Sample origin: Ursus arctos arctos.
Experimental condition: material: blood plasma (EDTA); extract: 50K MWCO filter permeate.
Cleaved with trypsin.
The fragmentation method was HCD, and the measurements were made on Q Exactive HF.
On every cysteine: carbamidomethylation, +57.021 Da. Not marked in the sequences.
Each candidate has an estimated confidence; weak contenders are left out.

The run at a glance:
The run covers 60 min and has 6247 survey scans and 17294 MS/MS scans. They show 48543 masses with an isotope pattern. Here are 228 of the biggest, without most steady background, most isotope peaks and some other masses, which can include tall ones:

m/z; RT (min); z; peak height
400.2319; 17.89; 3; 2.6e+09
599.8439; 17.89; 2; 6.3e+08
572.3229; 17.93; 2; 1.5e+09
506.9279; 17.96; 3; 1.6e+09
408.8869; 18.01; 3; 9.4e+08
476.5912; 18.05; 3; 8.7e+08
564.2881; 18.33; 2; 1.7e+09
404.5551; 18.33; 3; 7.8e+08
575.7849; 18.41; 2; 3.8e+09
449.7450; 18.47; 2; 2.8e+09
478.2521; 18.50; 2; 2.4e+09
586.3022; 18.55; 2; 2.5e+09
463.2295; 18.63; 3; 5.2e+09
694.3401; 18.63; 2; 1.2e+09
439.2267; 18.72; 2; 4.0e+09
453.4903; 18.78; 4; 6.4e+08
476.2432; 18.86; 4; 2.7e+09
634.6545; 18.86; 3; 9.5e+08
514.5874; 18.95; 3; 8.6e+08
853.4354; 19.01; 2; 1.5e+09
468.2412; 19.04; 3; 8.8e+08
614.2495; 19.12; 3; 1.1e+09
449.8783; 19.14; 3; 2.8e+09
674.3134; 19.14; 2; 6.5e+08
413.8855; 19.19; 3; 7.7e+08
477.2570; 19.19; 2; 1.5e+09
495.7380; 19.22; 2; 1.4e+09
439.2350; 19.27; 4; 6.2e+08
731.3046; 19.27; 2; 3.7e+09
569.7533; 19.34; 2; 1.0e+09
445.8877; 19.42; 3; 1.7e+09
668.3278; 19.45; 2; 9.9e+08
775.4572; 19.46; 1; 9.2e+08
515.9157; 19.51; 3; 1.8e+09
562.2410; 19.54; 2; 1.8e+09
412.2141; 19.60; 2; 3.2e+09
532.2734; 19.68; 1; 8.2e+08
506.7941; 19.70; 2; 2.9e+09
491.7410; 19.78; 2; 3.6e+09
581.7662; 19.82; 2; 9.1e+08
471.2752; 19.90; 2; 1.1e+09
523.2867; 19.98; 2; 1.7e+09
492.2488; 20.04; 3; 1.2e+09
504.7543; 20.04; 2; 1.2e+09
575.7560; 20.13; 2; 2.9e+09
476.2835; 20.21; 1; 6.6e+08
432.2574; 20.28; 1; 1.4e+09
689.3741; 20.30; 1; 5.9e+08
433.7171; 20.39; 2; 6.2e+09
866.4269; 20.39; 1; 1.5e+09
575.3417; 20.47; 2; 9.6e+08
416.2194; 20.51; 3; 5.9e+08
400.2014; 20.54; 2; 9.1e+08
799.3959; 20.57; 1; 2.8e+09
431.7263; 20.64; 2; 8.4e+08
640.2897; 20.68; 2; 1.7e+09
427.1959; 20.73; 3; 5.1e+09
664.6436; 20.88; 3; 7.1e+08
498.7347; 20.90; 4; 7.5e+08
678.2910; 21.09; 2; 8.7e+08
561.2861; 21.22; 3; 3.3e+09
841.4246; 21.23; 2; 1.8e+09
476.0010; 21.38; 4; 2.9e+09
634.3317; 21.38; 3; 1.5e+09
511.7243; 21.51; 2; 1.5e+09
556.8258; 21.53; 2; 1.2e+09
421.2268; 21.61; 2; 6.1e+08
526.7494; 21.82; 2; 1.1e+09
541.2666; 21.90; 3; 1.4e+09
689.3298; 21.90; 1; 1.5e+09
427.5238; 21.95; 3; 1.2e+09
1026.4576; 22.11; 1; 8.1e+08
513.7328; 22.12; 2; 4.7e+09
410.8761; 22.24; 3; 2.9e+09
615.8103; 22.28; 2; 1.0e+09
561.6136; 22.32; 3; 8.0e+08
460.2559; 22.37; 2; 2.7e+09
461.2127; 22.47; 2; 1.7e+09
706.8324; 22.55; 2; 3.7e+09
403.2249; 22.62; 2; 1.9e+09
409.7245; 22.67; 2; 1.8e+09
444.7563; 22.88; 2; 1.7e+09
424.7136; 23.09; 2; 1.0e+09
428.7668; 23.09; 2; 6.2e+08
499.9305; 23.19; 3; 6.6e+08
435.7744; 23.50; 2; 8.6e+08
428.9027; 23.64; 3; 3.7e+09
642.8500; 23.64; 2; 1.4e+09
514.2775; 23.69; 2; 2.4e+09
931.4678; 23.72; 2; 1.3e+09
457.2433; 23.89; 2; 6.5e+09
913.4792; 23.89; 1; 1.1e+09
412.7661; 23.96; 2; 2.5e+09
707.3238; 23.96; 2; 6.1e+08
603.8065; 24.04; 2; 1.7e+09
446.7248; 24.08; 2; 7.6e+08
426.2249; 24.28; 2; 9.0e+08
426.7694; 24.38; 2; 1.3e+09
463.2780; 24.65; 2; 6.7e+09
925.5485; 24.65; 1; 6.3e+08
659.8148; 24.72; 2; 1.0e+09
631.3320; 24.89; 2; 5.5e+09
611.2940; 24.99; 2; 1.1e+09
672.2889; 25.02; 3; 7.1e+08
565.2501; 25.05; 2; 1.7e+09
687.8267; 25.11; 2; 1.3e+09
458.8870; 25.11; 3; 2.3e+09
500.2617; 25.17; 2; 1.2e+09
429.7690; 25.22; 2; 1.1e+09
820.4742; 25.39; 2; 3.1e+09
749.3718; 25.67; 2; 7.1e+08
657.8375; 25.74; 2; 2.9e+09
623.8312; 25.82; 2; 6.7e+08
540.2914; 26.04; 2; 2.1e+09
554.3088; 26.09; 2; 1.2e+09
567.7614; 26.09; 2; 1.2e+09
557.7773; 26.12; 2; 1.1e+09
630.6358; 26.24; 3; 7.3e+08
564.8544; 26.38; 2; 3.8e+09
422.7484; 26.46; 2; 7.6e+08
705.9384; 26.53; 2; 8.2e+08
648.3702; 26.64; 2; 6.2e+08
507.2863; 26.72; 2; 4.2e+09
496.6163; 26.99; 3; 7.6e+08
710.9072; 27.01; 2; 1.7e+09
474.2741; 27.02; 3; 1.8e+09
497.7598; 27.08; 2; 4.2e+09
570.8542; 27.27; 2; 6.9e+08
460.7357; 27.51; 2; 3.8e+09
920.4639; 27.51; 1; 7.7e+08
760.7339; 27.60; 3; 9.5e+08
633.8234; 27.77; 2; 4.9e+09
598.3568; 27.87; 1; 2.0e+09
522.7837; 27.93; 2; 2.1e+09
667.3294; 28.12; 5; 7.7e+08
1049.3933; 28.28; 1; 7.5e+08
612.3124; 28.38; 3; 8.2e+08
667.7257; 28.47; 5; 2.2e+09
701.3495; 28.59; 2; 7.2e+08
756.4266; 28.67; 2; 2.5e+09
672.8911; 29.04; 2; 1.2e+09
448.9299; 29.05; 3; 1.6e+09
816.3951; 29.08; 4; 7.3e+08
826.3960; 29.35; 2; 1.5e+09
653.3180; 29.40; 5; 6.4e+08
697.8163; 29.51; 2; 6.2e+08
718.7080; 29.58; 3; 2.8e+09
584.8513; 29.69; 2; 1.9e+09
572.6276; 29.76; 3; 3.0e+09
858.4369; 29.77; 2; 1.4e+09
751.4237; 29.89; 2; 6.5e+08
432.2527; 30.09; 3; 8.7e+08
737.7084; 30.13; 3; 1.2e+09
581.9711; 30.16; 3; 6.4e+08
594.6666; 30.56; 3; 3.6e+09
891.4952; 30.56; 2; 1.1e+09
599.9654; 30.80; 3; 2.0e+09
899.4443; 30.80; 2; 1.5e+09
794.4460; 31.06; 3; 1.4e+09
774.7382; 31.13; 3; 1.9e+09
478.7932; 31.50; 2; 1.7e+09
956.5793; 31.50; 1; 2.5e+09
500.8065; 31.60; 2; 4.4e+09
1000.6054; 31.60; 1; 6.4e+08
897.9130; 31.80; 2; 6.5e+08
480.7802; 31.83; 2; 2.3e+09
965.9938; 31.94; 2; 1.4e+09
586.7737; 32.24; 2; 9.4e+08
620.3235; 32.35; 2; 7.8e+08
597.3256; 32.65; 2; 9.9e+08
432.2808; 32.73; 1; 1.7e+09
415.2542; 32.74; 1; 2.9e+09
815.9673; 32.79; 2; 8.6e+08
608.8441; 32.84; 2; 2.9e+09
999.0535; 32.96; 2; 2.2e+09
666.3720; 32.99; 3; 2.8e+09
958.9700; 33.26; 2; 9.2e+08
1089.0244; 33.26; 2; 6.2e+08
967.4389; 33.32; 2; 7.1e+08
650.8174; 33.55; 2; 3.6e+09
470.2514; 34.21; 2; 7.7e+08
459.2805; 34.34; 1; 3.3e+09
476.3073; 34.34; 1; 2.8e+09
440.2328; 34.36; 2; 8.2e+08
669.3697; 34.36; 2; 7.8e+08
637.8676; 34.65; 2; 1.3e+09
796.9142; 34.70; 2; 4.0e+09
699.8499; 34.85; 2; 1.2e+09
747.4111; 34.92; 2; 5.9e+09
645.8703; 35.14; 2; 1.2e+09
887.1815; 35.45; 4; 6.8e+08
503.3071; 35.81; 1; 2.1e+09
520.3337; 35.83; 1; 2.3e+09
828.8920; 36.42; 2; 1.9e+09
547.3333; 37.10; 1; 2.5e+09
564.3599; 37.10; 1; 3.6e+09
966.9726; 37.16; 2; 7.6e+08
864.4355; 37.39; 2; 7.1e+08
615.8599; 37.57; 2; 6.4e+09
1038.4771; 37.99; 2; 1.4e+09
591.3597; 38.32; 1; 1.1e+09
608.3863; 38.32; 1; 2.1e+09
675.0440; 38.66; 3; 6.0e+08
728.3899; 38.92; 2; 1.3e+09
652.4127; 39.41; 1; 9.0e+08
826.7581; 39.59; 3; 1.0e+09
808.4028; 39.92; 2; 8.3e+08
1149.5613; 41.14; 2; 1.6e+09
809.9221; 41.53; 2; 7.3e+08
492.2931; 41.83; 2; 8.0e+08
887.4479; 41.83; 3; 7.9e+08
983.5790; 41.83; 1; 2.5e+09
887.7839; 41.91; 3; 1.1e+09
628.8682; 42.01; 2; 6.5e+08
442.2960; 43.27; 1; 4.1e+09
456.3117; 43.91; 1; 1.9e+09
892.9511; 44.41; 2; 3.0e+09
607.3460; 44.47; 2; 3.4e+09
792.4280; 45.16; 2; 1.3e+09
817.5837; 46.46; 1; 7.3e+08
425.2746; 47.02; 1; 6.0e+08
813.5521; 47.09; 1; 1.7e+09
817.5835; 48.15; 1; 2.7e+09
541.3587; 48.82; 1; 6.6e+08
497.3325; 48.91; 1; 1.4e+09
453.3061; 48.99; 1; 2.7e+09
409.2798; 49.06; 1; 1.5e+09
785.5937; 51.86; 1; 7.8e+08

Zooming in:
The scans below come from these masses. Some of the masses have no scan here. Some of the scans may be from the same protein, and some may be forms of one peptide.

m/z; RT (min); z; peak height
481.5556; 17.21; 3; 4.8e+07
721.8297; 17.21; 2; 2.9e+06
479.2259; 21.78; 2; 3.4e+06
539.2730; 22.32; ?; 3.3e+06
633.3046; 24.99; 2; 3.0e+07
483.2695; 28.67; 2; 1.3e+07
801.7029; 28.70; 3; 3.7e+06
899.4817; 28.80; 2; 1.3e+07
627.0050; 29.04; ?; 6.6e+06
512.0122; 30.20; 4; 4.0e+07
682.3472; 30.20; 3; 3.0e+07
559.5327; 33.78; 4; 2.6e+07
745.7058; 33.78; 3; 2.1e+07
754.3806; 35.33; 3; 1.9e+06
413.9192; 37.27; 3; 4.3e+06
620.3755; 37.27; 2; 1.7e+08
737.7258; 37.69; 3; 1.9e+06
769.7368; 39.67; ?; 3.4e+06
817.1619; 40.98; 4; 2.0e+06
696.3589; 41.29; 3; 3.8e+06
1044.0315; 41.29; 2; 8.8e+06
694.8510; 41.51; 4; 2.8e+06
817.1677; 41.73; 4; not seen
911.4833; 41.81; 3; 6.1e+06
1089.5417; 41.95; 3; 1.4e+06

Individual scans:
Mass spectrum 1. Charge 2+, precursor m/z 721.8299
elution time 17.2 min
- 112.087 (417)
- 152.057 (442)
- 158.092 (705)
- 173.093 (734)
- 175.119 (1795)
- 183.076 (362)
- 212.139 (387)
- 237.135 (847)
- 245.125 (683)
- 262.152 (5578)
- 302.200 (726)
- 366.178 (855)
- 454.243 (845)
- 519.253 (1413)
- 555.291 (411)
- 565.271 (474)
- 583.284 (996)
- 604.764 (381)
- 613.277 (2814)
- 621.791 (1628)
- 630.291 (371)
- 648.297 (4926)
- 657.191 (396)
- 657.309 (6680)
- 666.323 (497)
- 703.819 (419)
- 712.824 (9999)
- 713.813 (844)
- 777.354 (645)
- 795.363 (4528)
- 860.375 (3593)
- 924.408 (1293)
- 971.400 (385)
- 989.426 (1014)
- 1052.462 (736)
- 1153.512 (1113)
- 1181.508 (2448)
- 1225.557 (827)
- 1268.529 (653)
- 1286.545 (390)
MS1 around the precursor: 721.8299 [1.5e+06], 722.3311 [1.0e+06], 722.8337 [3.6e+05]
Best hit: EAPREPDEQESR
Confidence: 99%
From: Complement C4-A isoform X1 (C4A, A0A8M1H0V4, Ursus maritimus)
Peak annotations: 712.824 is precursor-H2O 2+; 657.309 is y11 2+; 262.152 is y2; 648.297 is y5; 795.363 is b7; 860.375 is y7; 613.277 is y10-NH3 2+; 1181.508 is b10; 175.119 is y1; 621.791 is y10 2+; 519.253 is y4; 924.408 is b8; 1153.512 is a10; 989.426 is y8; 583.284 is b5; 454.243 is b4; 1225.557 is y10-NH3; 1052.462 is b9; 173.093 is a2; 158.092 is y1-NH3; 245.125 is y2-NH3; 777.354 is b7-H2O; 565.271 is b5-H2O; 112.087 is immonium R-NH3; 555.291 is a5; 971.400 is y8-H2O; 630.291 is y5-H2O; 183.076 is b2-H2O

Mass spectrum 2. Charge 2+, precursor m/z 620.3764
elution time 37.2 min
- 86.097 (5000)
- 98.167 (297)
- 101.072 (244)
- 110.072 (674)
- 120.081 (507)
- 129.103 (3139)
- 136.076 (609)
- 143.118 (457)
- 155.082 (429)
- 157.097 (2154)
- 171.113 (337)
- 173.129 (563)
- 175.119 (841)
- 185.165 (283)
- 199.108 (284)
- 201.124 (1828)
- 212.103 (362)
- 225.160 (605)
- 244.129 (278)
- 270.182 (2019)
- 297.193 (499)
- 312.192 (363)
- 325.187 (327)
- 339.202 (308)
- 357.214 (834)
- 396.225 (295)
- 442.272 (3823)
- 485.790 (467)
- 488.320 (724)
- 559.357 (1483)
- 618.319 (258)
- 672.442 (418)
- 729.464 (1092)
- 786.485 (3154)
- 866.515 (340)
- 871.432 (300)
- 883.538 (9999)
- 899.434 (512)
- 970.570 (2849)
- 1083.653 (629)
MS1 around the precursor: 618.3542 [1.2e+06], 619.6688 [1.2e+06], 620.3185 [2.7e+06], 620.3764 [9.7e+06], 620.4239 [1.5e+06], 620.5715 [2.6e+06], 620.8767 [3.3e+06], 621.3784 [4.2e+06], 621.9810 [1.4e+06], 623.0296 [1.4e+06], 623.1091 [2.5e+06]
Best hit: GVLSPGGLASLLR
Confidence: 99%
From: Complement C4-A isoform X1 (C4A, A0A8M1H0V4, Ursus maritimus)
Peak annotations: 883.538 is y9; 86.097 is immonium L/I; 442.272 is y9 2+; 786.485 is y8; 129.103 is a2; 970.570 is y10; 157.097 is b2; 270.182 is b3; 201.124 is int(LS); 559.357 is y5; 729.464 is y7; 175.119 is y1; 357.214 is b4; 488.320 is y4; 1083.653 is y11; 173.129 is int(LS-CO); 485.790 is y10 2+; 143.118 is int(GL-CO); 155.082 is int(PG); 672.442 is y6; 212.103 is int(PGG); 866.515 is y9-NH3; 171.113 is int(GL); 325.187 is int(PGGL); 339.202 is b4-H2O; 396.225 is int(PGGLA)

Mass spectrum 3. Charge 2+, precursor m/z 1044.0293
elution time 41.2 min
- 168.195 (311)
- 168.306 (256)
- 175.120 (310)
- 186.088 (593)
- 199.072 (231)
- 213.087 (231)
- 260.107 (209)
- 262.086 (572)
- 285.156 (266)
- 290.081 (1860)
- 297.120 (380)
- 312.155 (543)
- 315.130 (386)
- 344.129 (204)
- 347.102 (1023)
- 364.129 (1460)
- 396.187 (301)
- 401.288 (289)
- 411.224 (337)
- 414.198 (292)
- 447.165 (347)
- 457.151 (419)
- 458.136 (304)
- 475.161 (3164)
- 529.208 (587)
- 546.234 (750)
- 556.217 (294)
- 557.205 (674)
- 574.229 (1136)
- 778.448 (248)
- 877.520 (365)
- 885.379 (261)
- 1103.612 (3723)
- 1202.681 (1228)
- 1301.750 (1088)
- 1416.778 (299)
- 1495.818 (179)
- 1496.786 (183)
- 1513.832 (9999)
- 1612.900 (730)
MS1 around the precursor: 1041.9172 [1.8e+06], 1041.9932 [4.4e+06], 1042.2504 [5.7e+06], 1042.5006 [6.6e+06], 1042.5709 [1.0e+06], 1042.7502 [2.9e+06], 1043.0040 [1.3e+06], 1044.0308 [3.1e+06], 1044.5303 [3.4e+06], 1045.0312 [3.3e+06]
Best hit: CEGQVPDVVPEVTFELLR
Confidence: 99%
From: a variant or close relative of Alpha-1-B glycoprotein (A1BG, A0A452RZP9, Ursus americanus)
Peak annotations: 1513.832 is y13; 1103.612 is y9; 475.161 is b4; 290.081 is b2; 1202.681 is y10; 574.229 is b5; 1301.750 is y11; 347.102 is b3; 546.234 is a5; 1612.900 is y14; 557.205 is b5-NH3; 186.088 is int(GQ); 262.086 is a2; 312.155 is int(VPD); 457.151 is b4-H2O; 315.130 is int(EGQ); 297.120 is int(EGQ-H2O); 877.520 is y7; 447.165 is a4; 411.224 is int(VPDV); 175.120 is y1; 458.136 is b4-NH3; 1416.778 is y12; 556.217 is b5-H2O; 414.198 is int(EGQV); 401.288 is y3; 285.156 is int(GQV); 885.379 is b8; 778.448 is y6; 213.087 is int(PD); 1495.818 is y13-H2O

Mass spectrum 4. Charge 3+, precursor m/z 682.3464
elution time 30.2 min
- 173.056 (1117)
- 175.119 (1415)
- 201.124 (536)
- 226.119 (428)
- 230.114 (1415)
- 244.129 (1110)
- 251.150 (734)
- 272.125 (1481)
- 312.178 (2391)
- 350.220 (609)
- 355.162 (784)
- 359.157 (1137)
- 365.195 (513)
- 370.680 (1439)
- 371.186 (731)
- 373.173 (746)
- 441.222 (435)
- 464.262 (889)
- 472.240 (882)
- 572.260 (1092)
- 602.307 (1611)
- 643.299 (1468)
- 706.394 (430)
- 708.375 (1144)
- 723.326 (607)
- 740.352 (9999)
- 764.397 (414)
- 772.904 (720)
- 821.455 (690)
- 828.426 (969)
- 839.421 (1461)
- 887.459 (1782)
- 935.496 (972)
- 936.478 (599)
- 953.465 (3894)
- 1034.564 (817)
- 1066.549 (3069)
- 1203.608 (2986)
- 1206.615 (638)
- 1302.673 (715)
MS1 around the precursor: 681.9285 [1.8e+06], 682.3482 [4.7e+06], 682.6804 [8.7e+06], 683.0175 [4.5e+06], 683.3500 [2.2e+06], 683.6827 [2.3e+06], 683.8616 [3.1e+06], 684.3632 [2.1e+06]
Best hit: DGVTQELVHLNVPAMEHR
Confidence: 99%
From: Alpha-1-B glycoprotein (A1BG, A0A452RZP9, Ursus americanus)
Peak annotations: 740.352 is y6; 953.465 is y8; 1066.549 is y9; 1203.608 is y10; 312.178 is y2; 887.459 is y15 2+; 602.307 is y10 2+; 272.125 is b3; 643.299 is y5; 839.421 is y7; 370.680 is y6 2+; 175.119 is y1; 230.114 is int(TQ); 359.157 is int(TQE); 173.056 is b2; 244.129 is a3; 572.260 is y4; 828.426 is y14-NH3 2+; 464.262 is int(VHLN); 472.240 is int(TQEL); 355.162 is b4-H2O; 373.173 is b4; 251.150 is int(HL); 772.904 is y13 2+; 1302.673 is y11; 1206.615 is b11; 350.220 is int(LVH); 723.326 is y6-NH3; 201.124 is int(VT); 365.195 is int(HLN); 441.222 is y3; 764.397 is y13-NH3 2+

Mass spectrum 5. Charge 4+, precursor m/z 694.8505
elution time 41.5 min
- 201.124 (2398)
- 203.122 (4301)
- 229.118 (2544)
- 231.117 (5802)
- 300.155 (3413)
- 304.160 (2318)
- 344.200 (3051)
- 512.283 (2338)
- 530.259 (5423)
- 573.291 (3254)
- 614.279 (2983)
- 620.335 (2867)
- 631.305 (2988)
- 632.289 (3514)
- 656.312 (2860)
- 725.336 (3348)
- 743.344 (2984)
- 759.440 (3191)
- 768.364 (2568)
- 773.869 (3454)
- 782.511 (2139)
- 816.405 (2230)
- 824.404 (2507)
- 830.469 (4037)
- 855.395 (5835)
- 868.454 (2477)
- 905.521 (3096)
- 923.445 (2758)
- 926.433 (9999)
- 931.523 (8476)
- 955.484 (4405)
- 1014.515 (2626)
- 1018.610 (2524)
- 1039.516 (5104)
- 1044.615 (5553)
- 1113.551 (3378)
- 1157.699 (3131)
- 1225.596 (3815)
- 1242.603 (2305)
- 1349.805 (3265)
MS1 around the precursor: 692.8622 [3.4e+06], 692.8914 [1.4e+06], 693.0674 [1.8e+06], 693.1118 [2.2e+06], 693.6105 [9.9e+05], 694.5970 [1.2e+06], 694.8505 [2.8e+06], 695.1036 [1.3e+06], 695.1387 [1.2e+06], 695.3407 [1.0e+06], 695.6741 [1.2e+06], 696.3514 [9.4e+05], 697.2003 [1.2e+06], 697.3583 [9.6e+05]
Best hit: STQDTVIALDALSAYWIASHTPEER as its M+2 isotope
Confidence: 99%
From: Complement C4-A isoform X1 (C4A, A0A8M1H0V4, Ursus maritimus)
Peak annotations: 926.433 is y8; 855.395 is y7; 530.259 is y4; 1039.516 is y9; 1225.596 is y10; 632.289 is b6; 773.869 is y13 2+; 300.155 is int(ALD); 631.305 is y5; 614.279 is b6-H2O; 923.445 is y16 2+; 768.364 is y6; 304.160 is y2; 816.405 is b8

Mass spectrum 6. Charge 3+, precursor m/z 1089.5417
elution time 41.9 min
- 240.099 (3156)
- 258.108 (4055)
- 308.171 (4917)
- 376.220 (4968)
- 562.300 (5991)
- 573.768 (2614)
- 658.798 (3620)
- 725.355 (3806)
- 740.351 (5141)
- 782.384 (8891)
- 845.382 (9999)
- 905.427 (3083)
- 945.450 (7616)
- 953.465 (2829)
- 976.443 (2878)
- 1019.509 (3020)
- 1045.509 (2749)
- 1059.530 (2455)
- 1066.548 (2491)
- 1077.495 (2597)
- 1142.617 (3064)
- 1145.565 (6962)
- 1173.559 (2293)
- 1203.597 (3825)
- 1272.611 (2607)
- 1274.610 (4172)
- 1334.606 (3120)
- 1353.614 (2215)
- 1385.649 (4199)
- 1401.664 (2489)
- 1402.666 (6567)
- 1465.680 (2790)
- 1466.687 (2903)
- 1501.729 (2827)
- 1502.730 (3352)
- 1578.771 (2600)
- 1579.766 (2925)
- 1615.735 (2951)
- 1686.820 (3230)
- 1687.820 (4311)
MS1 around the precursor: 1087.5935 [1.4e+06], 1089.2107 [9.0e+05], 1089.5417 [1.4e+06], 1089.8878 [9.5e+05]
Best hit: LETPDFELFKDGVTQ(+0.98)ELVHLNVPAMEHR as its M+1 isotope
Confidence: 35%
Alternative assignments: LETPDFELFKDGVTQELVHLNVPAMEHR as its M+2 isotope (25%)
The extra dalton could be deamidation or an isotope peak.
From: Alpha-1-B glycoprotein (A1BG, A0A452RZP9, Ursus americanus), if the peptide is right
Peak annotations for the first candidate: 945.450 is b8; 740.351 is y6; 1203.597 is y10; 953.465 is y8; 1066.548 is y9

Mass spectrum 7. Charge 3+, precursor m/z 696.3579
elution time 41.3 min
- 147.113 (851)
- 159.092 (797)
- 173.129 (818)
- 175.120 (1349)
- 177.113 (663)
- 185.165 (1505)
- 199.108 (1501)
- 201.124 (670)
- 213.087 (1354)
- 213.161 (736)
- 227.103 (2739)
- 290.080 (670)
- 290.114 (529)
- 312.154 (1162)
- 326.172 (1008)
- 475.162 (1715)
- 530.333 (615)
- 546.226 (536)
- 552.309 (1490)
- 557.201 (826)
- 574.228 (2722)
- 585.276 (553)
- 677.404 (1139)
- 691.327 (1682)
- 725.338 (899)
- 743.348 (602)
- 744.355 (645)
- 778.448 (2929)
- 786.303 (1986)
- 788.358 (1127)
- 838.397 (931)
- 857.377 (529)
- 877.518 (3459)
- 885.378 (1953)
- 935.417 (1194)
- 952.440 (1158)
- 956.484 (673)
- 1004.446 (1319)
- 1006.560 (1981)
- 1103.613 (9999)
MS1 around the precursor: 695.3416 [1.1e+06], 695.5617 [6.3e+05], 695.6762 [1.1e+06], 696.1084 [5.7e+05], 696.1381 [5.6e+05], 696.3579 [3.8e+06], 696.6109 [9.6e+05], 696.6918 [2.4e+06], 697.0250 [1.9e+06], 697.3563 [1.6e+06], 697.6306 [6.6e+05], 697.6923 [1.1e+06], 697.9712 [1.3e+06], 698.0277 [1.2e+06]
The same neutral mass as scan 3, in a different charge state and at about the same time. Recurring here: scan 3's b2, b4, b5, b8, y1, y6, y7 and y9.
Best hit: CEGQVPDVVPEVTFELLR
Confidence: 99%
From: a variant or close relative of Alpha-1-B glycoprotein (A1BG, A0A452RZP9, Ursus americanus)
Peak annotations: 1103.613 is y9; 877.518 is y7; 778.448 is y6; 227.103 is int(PE); 574.228 is b5; 786.303 is b7; 1006.560 is y8; 885.378 is b8; 475.162 is b4; 199.108 is int(PE-CO); 552.309 is y9 2+; 213.087 is int(PD); 175.120 is y1; 312.154 is int(VPD); 677.404 is y5; 326.172 is int(VPE); 557.201 is b5-NH3; 173.129 is int(VT-CO); 201.124 is int(VT); 290.080 is b2; 530.333 is y4

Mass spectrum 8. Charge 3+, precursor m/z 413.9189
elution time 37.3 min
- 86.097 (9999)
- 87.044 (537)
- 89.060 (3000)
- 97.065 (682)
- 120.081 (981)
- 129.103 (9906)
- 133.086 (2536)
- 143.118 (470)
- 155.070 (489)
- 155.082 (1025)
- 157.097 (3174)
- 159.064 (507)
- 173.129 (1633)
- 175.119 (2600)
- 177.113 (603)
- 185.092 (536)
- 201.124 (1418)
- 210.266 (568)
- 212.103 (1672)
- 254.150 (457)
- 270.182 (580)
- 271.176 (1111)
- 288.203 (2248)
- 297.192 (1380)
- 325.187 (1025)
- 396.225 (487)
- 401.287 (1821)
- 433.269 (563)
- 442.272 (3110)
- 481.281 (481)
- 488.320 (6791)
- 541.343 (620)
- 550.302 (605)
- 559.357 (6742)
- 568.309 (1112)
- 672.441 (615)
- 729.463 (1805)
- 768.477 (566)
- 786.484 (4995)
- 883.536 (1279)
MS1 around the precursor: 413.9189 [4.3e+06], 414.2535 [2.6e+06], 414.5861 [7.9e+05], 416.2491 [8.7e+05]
The same neutral mass as scan 2, in a different charge state and at about the same time. The peaks in common include that scan's y1, y4, y5, y6, y7, y8, y9 and y9 2+.
Best hit: GVLSPGGLASLLR
Confidence: 99%
From: Complement C4-A isoform X1 (C4A, A0A8M1H0V4, Ursus maritimus)
Peak annotations: 86.097 is immonium L/I; 129.103 is a2; 488.320 is y4; 559.357 is y5; 786.484 is y8; 157.097 is b2; 442.272 is y9 2+; 175.119 is y1; 288.203 is y2; 401.287 is y3; 729.463 is y7; 212.103 is int(PGG); 173.129 is int(LS-CO); 201.124 is int(LS); 883.536 is y9; 568.309 is b7; 271.176 is y2-NH3; 325.187 is int(PGGL); 155.082 is int(PG); 541.343 is y5-H2O; 672.441 is y6; 550.302 is b7-H2O; 270.182 is b3; 768.477 is y8-H2O; 433.269 is y9-H2O 2+; 185.092 is int(SP); 396.225 is int(PGGLA)

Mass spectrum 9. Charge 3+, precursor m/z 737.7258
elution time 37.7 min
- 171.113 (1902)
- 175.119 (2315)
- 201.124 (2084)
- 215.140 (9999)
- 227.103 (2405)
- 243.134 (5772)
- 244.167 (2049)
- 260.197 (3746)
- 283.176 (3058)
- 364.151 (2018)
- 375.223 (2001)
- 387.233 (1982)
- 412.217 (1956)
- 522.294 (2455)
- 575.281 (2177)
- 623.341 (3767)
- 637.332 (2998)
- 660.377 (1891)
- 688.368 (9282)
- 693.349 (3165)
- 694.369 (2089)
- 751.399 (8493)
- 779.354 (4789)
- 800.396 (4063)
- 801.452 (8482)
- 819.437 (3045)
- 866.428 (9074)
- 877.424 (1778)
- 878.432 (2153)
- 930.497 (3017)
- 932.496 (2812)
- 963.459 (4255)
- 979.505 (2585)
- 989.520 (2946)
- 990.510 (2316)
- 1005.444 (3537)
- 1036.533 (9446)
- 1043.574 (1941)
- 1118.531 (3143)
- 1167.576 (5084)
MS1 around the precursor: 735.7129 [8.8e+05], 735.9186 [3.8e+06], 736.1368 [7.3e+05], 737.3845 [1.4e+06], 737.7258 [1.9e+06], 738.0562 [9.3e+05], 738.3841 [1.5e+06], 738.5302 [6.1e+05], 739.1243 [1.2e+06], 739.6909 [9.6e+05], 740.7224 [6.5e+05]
Best hit: LEPGKEYLIMGLDGATFDLK as its M+1 isotope
Confidence: 90%
From: Complement C4-A isoform X1 (C4A, A0A8M1H0V4, Ursus maritimus)
Peak annotations: 215.140 is a2; 1036.533 is y10; 688.368 is y13-H2O 2+; 866.428 is y8; 751.399 is y7; 243.134 is b2; 1167.576 is y11; 623.341 is y5; 260.197 is y2; 283.176 is int(PGK); 930.497 is b8; 979.505 is y9; 522.294 is y4; 227.103 is int(EP); 575.281 is y11-H2O 2+; 364.151 is int(TFD); 375.223 is y3; 412.217 is int(EPGK); 1043.574 is b9; 171.113 is int(GL)

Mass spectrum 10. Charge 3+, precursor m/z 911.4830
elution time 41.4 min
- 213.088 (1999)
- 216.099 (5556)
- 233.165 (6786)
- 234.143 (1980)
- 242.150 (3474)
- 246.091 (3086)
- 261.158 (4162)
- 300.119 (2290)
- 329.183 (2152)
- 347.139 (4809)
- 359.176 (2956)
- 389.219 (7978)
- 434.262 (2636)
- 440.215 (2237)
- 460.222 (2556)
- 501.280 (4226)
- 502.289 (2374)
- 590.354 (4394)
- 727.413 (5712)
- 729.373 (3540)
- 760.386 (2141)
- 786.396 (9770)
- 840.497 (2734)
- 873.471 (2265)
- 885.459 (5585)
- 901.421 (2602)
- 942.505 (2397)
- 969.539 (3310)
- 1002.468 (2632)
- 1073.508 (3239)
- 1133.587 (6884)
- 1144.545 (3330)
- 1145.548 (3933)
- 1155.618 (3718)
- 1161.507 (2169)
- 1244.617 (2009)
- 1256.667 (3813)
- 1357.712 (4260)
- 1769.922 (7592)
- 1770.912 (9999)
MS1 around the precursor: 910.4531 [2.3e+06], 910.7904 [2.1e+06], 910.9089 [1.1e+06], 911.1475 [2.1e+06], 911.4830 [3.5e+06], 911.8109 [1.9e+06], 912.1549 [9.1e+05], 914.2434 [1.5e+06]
Best hit: FLQLSQMLPDSLTTWEIHGVSLSK as its M+2 isotope
Confidence: 99%
From: Complement C4-A isoform X1 (C4A, A0A8M1H0V4, Ursus maritimus)
Peak annotations: 1770.912 is y16 iso1; 389.219 is b3; 1769.922 is y16; 233.165 is a2; 727.413 is y7; 885.459 is y16 2+; 216.099 is int(SQ); 347.139 is int(SQM); 590.354 is y6; 1357.712 is y12; 261.158 is b2; 1256.667 is y11; 1155.618 is y10; 242.150 is int(LQ); 969.539 is y9; 840.497 is y8; 434.262 is y4; 460.222 is int(LSQM); 300.119 is int(PDS); 329.183 is int(QLS); 213.088 is int(PD); 234.143 is y2

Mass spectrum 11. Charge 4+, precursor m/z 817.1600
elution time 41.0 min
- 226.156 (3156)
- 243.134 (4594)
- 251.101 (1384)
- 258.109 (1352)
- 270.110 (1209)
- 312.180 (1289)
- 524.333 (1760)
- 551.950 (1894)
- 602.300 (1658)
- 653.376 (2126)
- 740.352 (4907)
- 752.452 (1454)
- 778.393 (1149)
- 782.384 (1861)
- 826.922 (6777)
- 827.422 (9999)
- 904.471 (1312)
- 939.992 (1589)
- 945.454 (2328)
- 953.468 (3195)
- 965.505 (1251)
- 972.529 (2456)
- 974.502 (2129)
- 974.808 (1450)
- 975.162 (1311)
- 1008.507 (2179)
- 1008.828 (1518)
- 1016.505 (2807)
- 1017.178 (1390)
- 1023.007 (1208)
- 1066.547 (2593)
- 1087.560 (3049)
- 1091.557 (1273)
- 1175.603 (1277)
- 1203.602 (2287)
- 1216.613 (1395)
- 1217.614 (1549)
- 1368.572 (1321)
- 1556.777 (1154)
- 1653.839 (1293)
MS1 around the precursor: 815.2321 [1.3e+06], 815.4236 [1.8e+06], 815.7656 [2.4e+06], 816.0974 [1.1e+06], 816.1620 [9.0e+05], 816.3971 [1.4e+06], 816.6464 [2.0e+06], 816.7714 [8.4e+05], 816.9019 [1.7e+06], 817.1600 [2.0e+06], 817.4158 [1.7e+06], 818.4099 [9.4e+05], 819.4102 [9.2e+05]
Best hit: LETPDFELFKDGVTQELVHLNVPAMEHR as its M+1 isotope
Confidence: 45%
Alternative assignments: LETPDFELFKDGVTQ(+0.98)ELVHLNVPAMEHR (20%)
The extra dalton could be deamidation or an isotope peak.
From: Alpha-1-B glycoprotein (A1BG, A0A452RZP9, Ursus americanus), if the peptide is right
Peak annotations for the first candidate: 740.352 is y6; 243.134 is b2; 953.468 is y8; 1066.547 is y9; 945.454 is b8; 1203.602 is y10; 974.502 is y25 3+; 602.300 is y10 2+; 312.180 is y2; 1091.557 is b19-NH3 2+; 965.505 is y17 2+; 1023.007 is y18 2+

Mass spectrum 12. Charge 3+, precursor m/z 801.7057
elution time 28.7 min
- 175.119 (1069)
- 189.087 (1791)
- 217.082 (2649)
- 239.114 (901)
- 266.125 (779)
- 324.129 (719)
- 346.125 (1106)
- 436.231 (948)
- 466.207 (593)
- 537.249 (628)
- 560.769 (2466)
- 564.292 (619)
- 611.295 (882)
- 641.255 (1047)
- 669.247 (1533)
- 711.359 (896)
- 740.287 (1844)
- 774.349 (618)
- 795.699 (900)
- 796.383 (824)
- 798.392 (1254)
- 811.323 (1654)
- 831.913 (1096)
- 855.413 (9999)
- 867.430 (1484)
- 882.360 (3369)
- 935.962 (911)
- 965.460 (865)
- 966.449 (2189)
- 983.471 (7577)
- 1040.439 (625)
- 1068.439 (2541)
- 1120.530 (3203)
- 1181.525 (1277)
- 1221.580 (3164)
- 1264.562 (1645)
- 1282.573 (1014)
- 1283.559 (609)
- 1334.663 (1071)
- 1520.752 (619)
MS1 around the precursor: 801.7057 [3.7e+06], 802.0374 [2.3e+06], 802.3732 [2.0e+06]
Best hit: SEEADHAAAWLTHQGSFQGGFR as its M+1 isotope
Confidence: 99%
From: Complement C4-A isoform X1 (C4A, A0A8M1H0V4, Ursus maritimus)
Peak annotations: 855.413 is y8; 983.471 is y9; 882.360 is b9; 1120.530 is y10; 1221.580 is y11; 217.082 is b2; 1068.439 is b10; 560.769 is y10 2+; 966.449 is y9-NH3; 740.287 is b7; 189.087 is a2; 811.323 is b8; 1264.562 is b12-H2O; 669.247 is b6; 867.430 is y16 2+; 1181.525 is b11; 798.392 is y7; 346.125 is b3; 831.913 is y15 2+; 1334.663 is y12; 175.119 is y1; 641.255 is a6; 1282.573 is b12; 436.231 is y4; 935.962 is y17 2+; 239.114 is int(TH); 795.699 is precursor-NH3 3+; 711.359 is y6; 611.295 is y11 2+; 965.460 is y9-H2O; 266.125 is int(HQ); 324.129 is int(ADH); 1040.439 is a10; 1520.752 is y13; 564.292 is y5; 774.349 is b14 2+

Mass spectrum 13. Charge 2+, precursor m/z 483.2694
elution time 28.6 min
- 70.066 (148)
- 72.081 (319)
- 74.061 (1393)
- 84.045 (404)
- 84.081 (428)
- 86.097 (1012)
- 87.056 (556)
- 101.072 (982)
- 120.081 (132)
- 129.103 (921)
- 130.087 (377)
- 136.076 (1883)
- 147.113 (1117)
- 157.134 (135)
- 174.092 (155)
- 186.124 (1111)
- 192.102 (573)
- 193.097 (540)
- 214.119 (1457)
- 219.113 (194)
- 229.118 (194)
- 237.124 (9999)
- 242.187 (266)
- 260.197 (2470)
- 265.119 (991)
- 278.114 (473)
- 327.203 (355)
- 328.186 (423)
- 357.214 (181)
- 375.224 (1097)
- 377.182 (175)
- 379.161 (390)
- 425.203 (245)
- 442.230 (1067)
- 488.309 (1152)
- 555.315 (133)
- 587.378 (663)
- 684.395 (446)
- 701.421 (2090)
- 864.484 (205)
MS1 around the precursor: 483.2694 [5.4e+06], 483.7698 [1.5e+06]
Best hit: TYNVLDLK
Confidence: 99%
From: Complement C4-A isoform X1 (C4A, A0A8M1H0V4, Ursus maritimus)
Peak annotations: 237.124 is a2; 260.197 is y2; 701.421 is y6; 136.076 is immonium Y; 214.119 is int(NV); 74.061 is a1; 488.309 is y4; 147.113 is y1; 186.124 is int(NV-CO); 375.224 is y3; 442.230 is int(NVLD); 86.097 is immonium L/I; 265.119 is b2; 129.103 is y1-H2O; 587.378 is y5; 87.056 is immonium N; 278.114 is int(YN); 684.395 is y6-NH3; 84.081 is immonium K-NH3; 328.186 is int(VLD); 379.161 is b3; 130.087 is y1-NH3; 327.203 is int(NVL); 72.081 is immonium V; 242.187 is y2-H2O; 864.484 is y7; 229.118 is int(LD); 357.214 is y3-H2O; 377.182 is int(YNV)

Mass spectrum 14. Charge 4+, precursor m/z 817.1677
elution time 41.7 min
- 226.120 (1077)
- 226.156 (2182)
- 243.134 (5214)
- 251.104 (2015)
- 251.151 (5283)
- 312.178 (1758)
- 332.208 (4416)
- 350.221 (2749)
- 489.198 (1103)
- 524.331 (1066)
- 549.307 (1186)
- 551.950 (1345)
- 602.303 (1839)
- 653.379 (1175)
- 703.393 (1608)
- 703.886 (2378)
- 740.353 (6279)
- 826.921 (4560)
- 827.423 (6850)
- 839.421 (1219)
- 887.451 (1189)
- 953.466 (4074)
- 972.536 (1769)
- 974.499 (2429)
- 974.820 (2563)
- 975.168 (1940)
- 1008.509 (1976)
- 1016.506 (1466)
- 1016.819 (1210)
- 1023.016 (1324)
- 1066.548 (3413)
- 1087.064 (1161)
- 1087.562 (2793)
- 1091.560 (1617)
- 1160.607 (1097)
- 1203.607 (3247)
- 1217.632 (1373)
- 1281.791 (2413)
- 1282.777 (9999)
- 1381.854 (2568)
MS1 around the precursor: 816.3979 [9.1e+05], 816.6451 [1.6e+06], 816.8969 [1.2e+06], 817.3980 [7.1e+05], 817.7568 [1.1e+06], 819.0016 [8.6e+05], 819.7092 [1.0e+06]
Best hit: LETPDFELFKDGVTQELVHLNVPAMEHR as its M+1 isotope
Confidence: 90%
From: Alpha-1-B glycoprotein (A1BG, A0A452RZP9, Ursus americanus)
Peak annotations: 740.353 is y6; 243.134 is b2; 953.466 is y8; 1066.548 is y9; 1203.607 is y10; 1087.562 is y19 2+ iso1; 350.221 is int(LVH); 974.499 is y25 3+; 602.303 is y10 2+; 312.178 is y2; 1023.016 is y18 2+; 839.421 is y7; 887.451 is y15 2+; 1087.064 is y19 2+; 489.198 is int(PDFE); 1160.607 is y20 2+

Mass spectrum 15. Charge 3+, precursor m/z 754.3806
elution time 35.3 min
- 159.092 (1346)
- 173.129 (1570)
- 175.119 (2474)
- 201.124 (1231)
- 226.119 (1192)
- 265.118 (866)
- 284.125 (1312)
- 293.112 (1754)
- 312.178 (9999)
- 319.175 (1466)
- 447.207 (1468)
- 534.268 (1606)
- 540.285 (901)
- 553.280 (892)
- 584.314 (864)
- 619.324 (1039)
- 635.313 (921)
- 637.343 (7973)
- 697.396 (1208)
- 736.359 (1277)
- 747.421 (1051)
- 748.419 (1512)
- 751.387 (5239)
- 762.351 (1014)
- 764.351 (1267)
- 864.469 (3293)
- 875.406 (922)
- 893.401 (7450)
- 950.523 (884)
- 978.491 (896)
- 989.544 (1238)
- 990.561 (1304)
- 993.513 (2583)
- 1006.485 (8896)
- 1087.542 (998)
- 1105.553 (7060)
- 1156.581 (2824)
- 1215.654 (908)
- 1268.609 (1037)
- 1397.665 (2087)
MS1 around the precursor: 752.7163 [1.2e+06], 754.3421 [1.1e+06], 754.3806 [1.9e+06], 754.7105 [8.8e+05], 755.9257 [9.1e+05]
Best hit: (+26.02)-EGAIHTEEIVYELNPLDHR
Confidence: 90%
From: Complement C4-A isoform X1 (C4A, A0A8M1H0V4, Ursus maritimus)
Peak annotations: 312.178 is y2; 1006.485 is b9; 637.343 is y5; 893.401 is b8; 1105.553 is b10; 751.387 is y6; 864.469 is y7; 1156.581 is y9; 993.513 is y8; 175.119 is y1; 1397.665 is b12; 293.112 is int(YE); 534.268 is b5; 447.207 is b8 2+; 319.175 is y5 2+; 284.125 is b3; 736.359 is a7; 764.351 is b7; 1268.609 is b11; 1087.542 is b10-H2O; 635.313 is b6; 540.285 is y4; 978.491 is a9; 553.280 is b10 2+; 265.118 is int(YE-CO)

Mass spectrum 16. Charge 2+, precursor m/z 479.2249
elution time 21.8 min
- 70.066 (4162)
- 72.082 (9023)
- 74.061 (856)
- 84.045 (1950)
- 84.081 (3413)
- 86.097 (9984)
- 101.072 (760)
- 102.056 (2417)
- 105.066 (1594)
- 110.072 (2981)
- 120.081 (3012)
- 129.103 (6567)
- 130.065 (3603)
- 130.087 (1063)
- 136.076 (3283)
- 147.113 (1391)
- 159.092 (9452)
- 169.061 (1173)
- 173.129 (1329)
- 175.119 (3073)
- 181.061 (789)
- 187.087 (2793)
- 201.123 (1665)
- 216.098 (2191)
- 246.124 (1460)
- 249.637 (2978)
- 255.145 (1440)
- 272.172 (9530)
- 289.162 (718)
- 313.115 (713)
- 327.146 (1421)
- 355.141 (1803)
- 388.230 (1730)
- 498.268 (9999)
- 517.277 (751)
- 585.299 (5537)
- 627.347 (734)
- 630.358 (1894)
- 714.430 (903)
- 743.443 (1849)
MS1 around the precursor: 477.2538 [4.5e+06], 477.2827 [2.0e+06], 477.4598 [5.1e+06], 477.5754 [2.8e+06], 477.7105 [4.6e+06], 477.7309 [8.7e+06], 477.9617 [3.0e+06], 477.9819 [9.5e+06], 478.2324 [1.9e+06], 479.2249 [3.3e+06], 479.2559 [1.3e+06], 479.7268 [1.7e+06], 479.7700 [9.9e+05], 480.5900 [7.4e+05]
Best hit: EGWSPEPR
Confidence: 99%
From: Coagulation factor XIII B chain (F13B, A0A384BMF3, Ursus maritimus)
Peak annotations: 498.268 is y4; 272.172 is y2; 159.092 is immonium W; 585.299 is y5; 70.066 is immonium P; 175.119 is y1; 249.637 is y4 2+; 102.056 is a1; 84.045 is immonium E-H2O; 355.141 is b3-H2O; 255.145 is y2-NH3; 169.061 is b2-H2O

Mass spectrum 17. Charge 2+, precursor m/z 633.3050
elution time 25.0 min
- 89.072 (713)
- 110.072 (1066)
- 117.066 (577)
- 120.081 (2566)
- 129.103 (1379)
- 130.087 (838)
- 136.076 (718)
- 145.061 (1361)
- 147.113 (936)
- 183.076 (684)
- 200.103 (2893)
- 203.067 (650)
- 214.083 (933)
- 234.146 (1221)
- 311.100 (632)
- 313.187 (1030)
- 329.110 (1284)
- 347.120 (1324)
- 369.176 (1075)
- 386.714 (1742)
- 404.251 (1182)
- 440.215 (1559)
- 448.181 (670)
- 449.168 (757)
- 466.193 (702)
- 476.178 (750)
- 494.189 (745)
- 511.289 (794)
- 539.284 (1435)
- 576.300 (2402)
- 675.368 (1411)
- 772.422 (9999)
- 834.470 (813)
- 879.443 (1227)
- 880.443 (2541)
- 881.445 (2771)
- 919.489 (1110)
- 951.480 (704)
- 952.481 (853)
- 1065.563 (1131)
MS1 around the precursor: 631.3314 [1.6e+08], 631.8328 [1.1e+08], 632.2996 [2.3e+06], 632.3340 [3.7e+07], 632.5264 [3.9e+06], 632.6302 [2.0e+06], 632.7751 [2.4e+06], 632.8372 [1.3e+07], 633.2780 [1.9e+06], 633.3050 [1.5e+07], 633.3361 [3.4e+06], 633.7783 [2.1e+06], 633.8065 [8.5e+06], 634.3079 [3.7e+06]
Best hit: GSSDFPVGDAVSK
Confidence: 99%
From: Complement C4-A isoform X1 (C4A, A0A8M1H0V4, Ursus maritimus)
Peak annotations: 772.422 is y8; 120.081 is immonium F; 576.300 is y6; 386.714 is y8 2+; 440.215 is int(PVGDA); 539.284 is int(PVGDAV); 675.368 is y7; 129.103 is y1-H2O; 145.061 is b2; 347.120 is b4; 329.110 is b4-H2O; 234.146 is y2; 404.251 is y4; 919.489 is y9; 369.176 is int(PVGD); 147.113 is y1; 214.083 is b3-H2O; 130.087 is y1-NH3; 476.178 is b5-H2O; 494.189 is b5; 466.193 is a5; 203.067 is int(SD); 117.066 is a2

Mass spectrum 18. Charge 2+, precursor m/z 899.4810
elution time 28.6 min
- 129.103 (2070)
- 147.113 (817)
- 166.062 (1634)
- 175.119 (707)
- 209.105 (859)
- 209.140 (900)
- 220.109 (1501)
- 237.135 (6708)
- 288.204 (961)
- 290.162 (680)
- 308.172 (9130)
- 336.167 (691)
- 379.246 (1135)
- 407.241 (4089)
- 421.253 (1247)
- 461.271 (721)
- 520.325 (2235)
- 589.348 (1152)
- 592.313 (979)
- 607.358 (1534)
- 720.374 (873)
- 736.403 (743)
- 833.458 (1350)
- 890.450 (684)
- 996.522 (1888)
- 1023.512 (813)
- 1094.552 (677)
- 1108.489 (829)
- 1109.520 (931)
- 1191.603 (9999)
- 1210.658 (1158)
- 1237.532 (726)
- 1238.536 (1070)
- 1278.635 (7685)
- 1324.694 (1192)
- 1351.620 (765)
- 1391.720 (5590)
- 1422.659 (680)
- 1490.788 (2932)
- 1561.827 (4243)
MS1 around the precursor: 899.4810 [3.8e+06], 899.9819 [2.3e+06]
Best hit: VHAVLSPAGTEATFELR
Confidence: 99%
From: Alpha-1-B glycoprotein (A1BG, A0A452RZP9, Ursus americanus)
Peak annotations: 1191.603 is y11; 308.172 is b3; 1278.635 is y12; 237.135 is b2; 1391.720 is y13; 1561.827 is y15; 407.241 is b4; 1490.788 is y14; 520.325 is b5; 607.358 is b6; 589.348 is b6-H2O; 379.246 is a4; 288.204 is y2; 209.140 is a2; 209.105 is int(HA); 1023.512 is y9; 736.403 is y6; 175.119 is y1; 290.162 is b3-H2O; 1094.552 is y10

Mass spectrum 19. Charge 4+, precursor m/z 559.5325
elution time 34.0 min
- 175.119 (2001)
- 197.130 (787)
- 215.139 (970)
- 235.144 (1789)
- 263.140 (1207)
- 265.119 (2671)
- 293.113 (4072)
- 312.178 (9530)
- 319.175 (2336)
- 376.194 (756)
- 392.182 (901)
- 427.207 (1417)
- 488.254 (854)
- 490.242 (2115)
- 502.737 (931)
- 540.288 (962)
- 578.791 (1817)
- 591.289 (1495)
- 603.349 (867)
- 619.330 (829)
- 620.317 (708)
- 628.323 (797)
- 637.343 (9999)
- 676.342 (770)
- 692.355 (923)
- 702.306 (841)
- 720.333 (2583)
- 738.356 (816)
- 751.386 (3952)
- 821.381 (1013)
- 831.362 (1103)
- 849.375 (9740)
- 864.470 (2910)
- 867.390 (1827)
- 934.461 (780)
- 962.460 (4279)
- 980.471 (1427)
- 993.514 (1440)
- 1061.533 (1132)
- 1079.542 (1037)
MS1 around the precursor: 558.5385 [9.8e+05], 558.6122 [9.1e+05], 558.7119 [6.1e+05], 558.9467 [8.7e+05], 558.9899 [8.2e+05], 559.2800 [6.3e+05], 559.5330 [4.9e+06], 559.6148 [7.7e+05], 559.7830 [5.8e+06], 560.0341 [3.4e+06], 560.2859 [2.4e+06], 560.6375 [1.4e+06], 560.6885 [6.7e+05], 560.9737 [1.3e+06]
Against scan 15, this peptide measures about 26.02 Da lighter. Recurring here: scan 15's y1, y2, y4, y5, y5 2+, y6, y7 and y8. Shifted by that mass: that scan's b8 to 867.390, b9 to 980.471, b10 to 1079.542.
Best hit: EGAIHTEEIVYELNPLDHR
Confidence: 99%
From: Complement C4-A isoform X1 (C4A, A0A8M1H0V4, Ursus maritimus)
Peak annotations: 637.343 is y5; 849.375 is b8-H2O; 312.178 is y2; 293.113 is int(YE); 751.386 is y6; 864.470 is y7; 265.119 is int(YE-CO); 720.333 is b7-H2O; 319.175 is y5 2+; 490.242 is b5-H2O; 175.119 is y1; 867.390 is b8; 578.791 is y9 2+; 235.144 is int(VY-CO); 591.289 is b6-H2O; 993.514 is y8; 980.471 is b9; 427.207 is y3; 263.140 is int(VY); 1061.533 is b10-H2O; 1079.542 is b10; 540.288 is y4; 392.182 is int(VYE); 488.254 is y8-H2O 2+; 619.330 is y5-H2O; 628.323 is y10 2+; 376.194 is y6 2+; 620.317 is y5-NH3

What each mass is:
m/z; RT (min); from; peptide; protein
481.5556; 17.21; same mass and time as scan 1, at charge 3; EAPREPDEQESR; C4A
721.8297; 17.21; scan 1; EAPREPDEQESR; C4A
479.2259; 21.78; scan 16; EGWSPEPR; F13B
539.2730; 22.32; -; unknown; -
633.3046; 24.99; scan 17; GSSDFPVGDAVSK; C4A
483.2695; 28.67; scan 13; TYNVLDLK; C4A
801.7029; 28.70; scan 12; SEEADHAAAWLTHQGSFQGGFR as its M+1 isotope; C4A
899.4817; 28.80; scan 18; VHAVLSPAGTEATFELR; A1BG
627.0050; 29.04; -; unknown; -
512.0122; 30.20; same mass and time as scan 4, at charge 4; DGVTQELVHLNVPAMEHR; A1BG
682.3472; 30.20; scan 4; DGVTQELVHLNVPAMEHR; A1BG
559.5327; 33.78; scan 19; EGAIHTEEIVYELNPLDHR; C4A
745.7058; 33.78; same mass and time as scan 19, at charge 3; EGAIHTEEIVYELNPLDHR; C4A
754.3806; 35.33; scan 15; (+26.02)-EGAIHTEEIVYELNPLDHR; C4A
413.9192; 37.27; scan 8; GVLSPGGLASLLR; C4A
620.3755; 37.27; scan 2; GVLSPGGLASLLR; C4A
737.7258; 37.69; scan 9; LEPGKEYLIMGLDGATFDLK as its M+1 isotope; C4A
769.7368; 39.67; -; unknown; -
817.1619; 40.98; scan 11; LETPDFELFKDGVTQELVHLNVPAMEHR as its M+1 isotope (only a guess); A1BG, if the peptide is right
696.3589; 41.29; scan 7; CEGQVPDVVPEVTFELLR; a variant or close relative of A1BG
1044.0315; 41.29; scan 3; CEGQVPDVVPEVTFELLR; a variant or close relative of A1BG
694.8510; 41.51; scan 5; STQDTVIALDALSAYWIASHTPEER as its M+2 isotope; C4A
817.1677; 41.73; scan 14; LETPDFELFKDGVTQELVHLNVPAMEHR as its M+1 isotope; A1BG
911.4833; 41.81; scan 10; FLQLSQMLPDSLTTWEIHGVSLSK as its M+2 isotope; C4A
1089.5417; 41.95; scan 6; LETPDFELFKDGVTQ(+0.98)ELVHLNVPAMEHR as its M+1 isotope (only a guess); A1BG, if the peptide is right

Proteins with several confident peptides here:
- Scans 1, 2, 5, 8, 9, 10, 12, 13, 15, 17 and 19: 9 peptides of Complement C4-A isoform X1 (C4A, A0A8M1H0V4, Ursus maritimus). These scans cover residues 790-813, 915-927, 934-952, 991-1003, 1277-1323, 1381-1388, 1452-1463 and 1675-1694 of its 1742 residues.
- Scans 3, 4, 7, 14 and 18: 4 peptides of Alpha-1-B glycoprotein (A1BG, A0A452RZP9, Ursus americanus) or of its close relatives. Scans 6 and 11 may belong here too.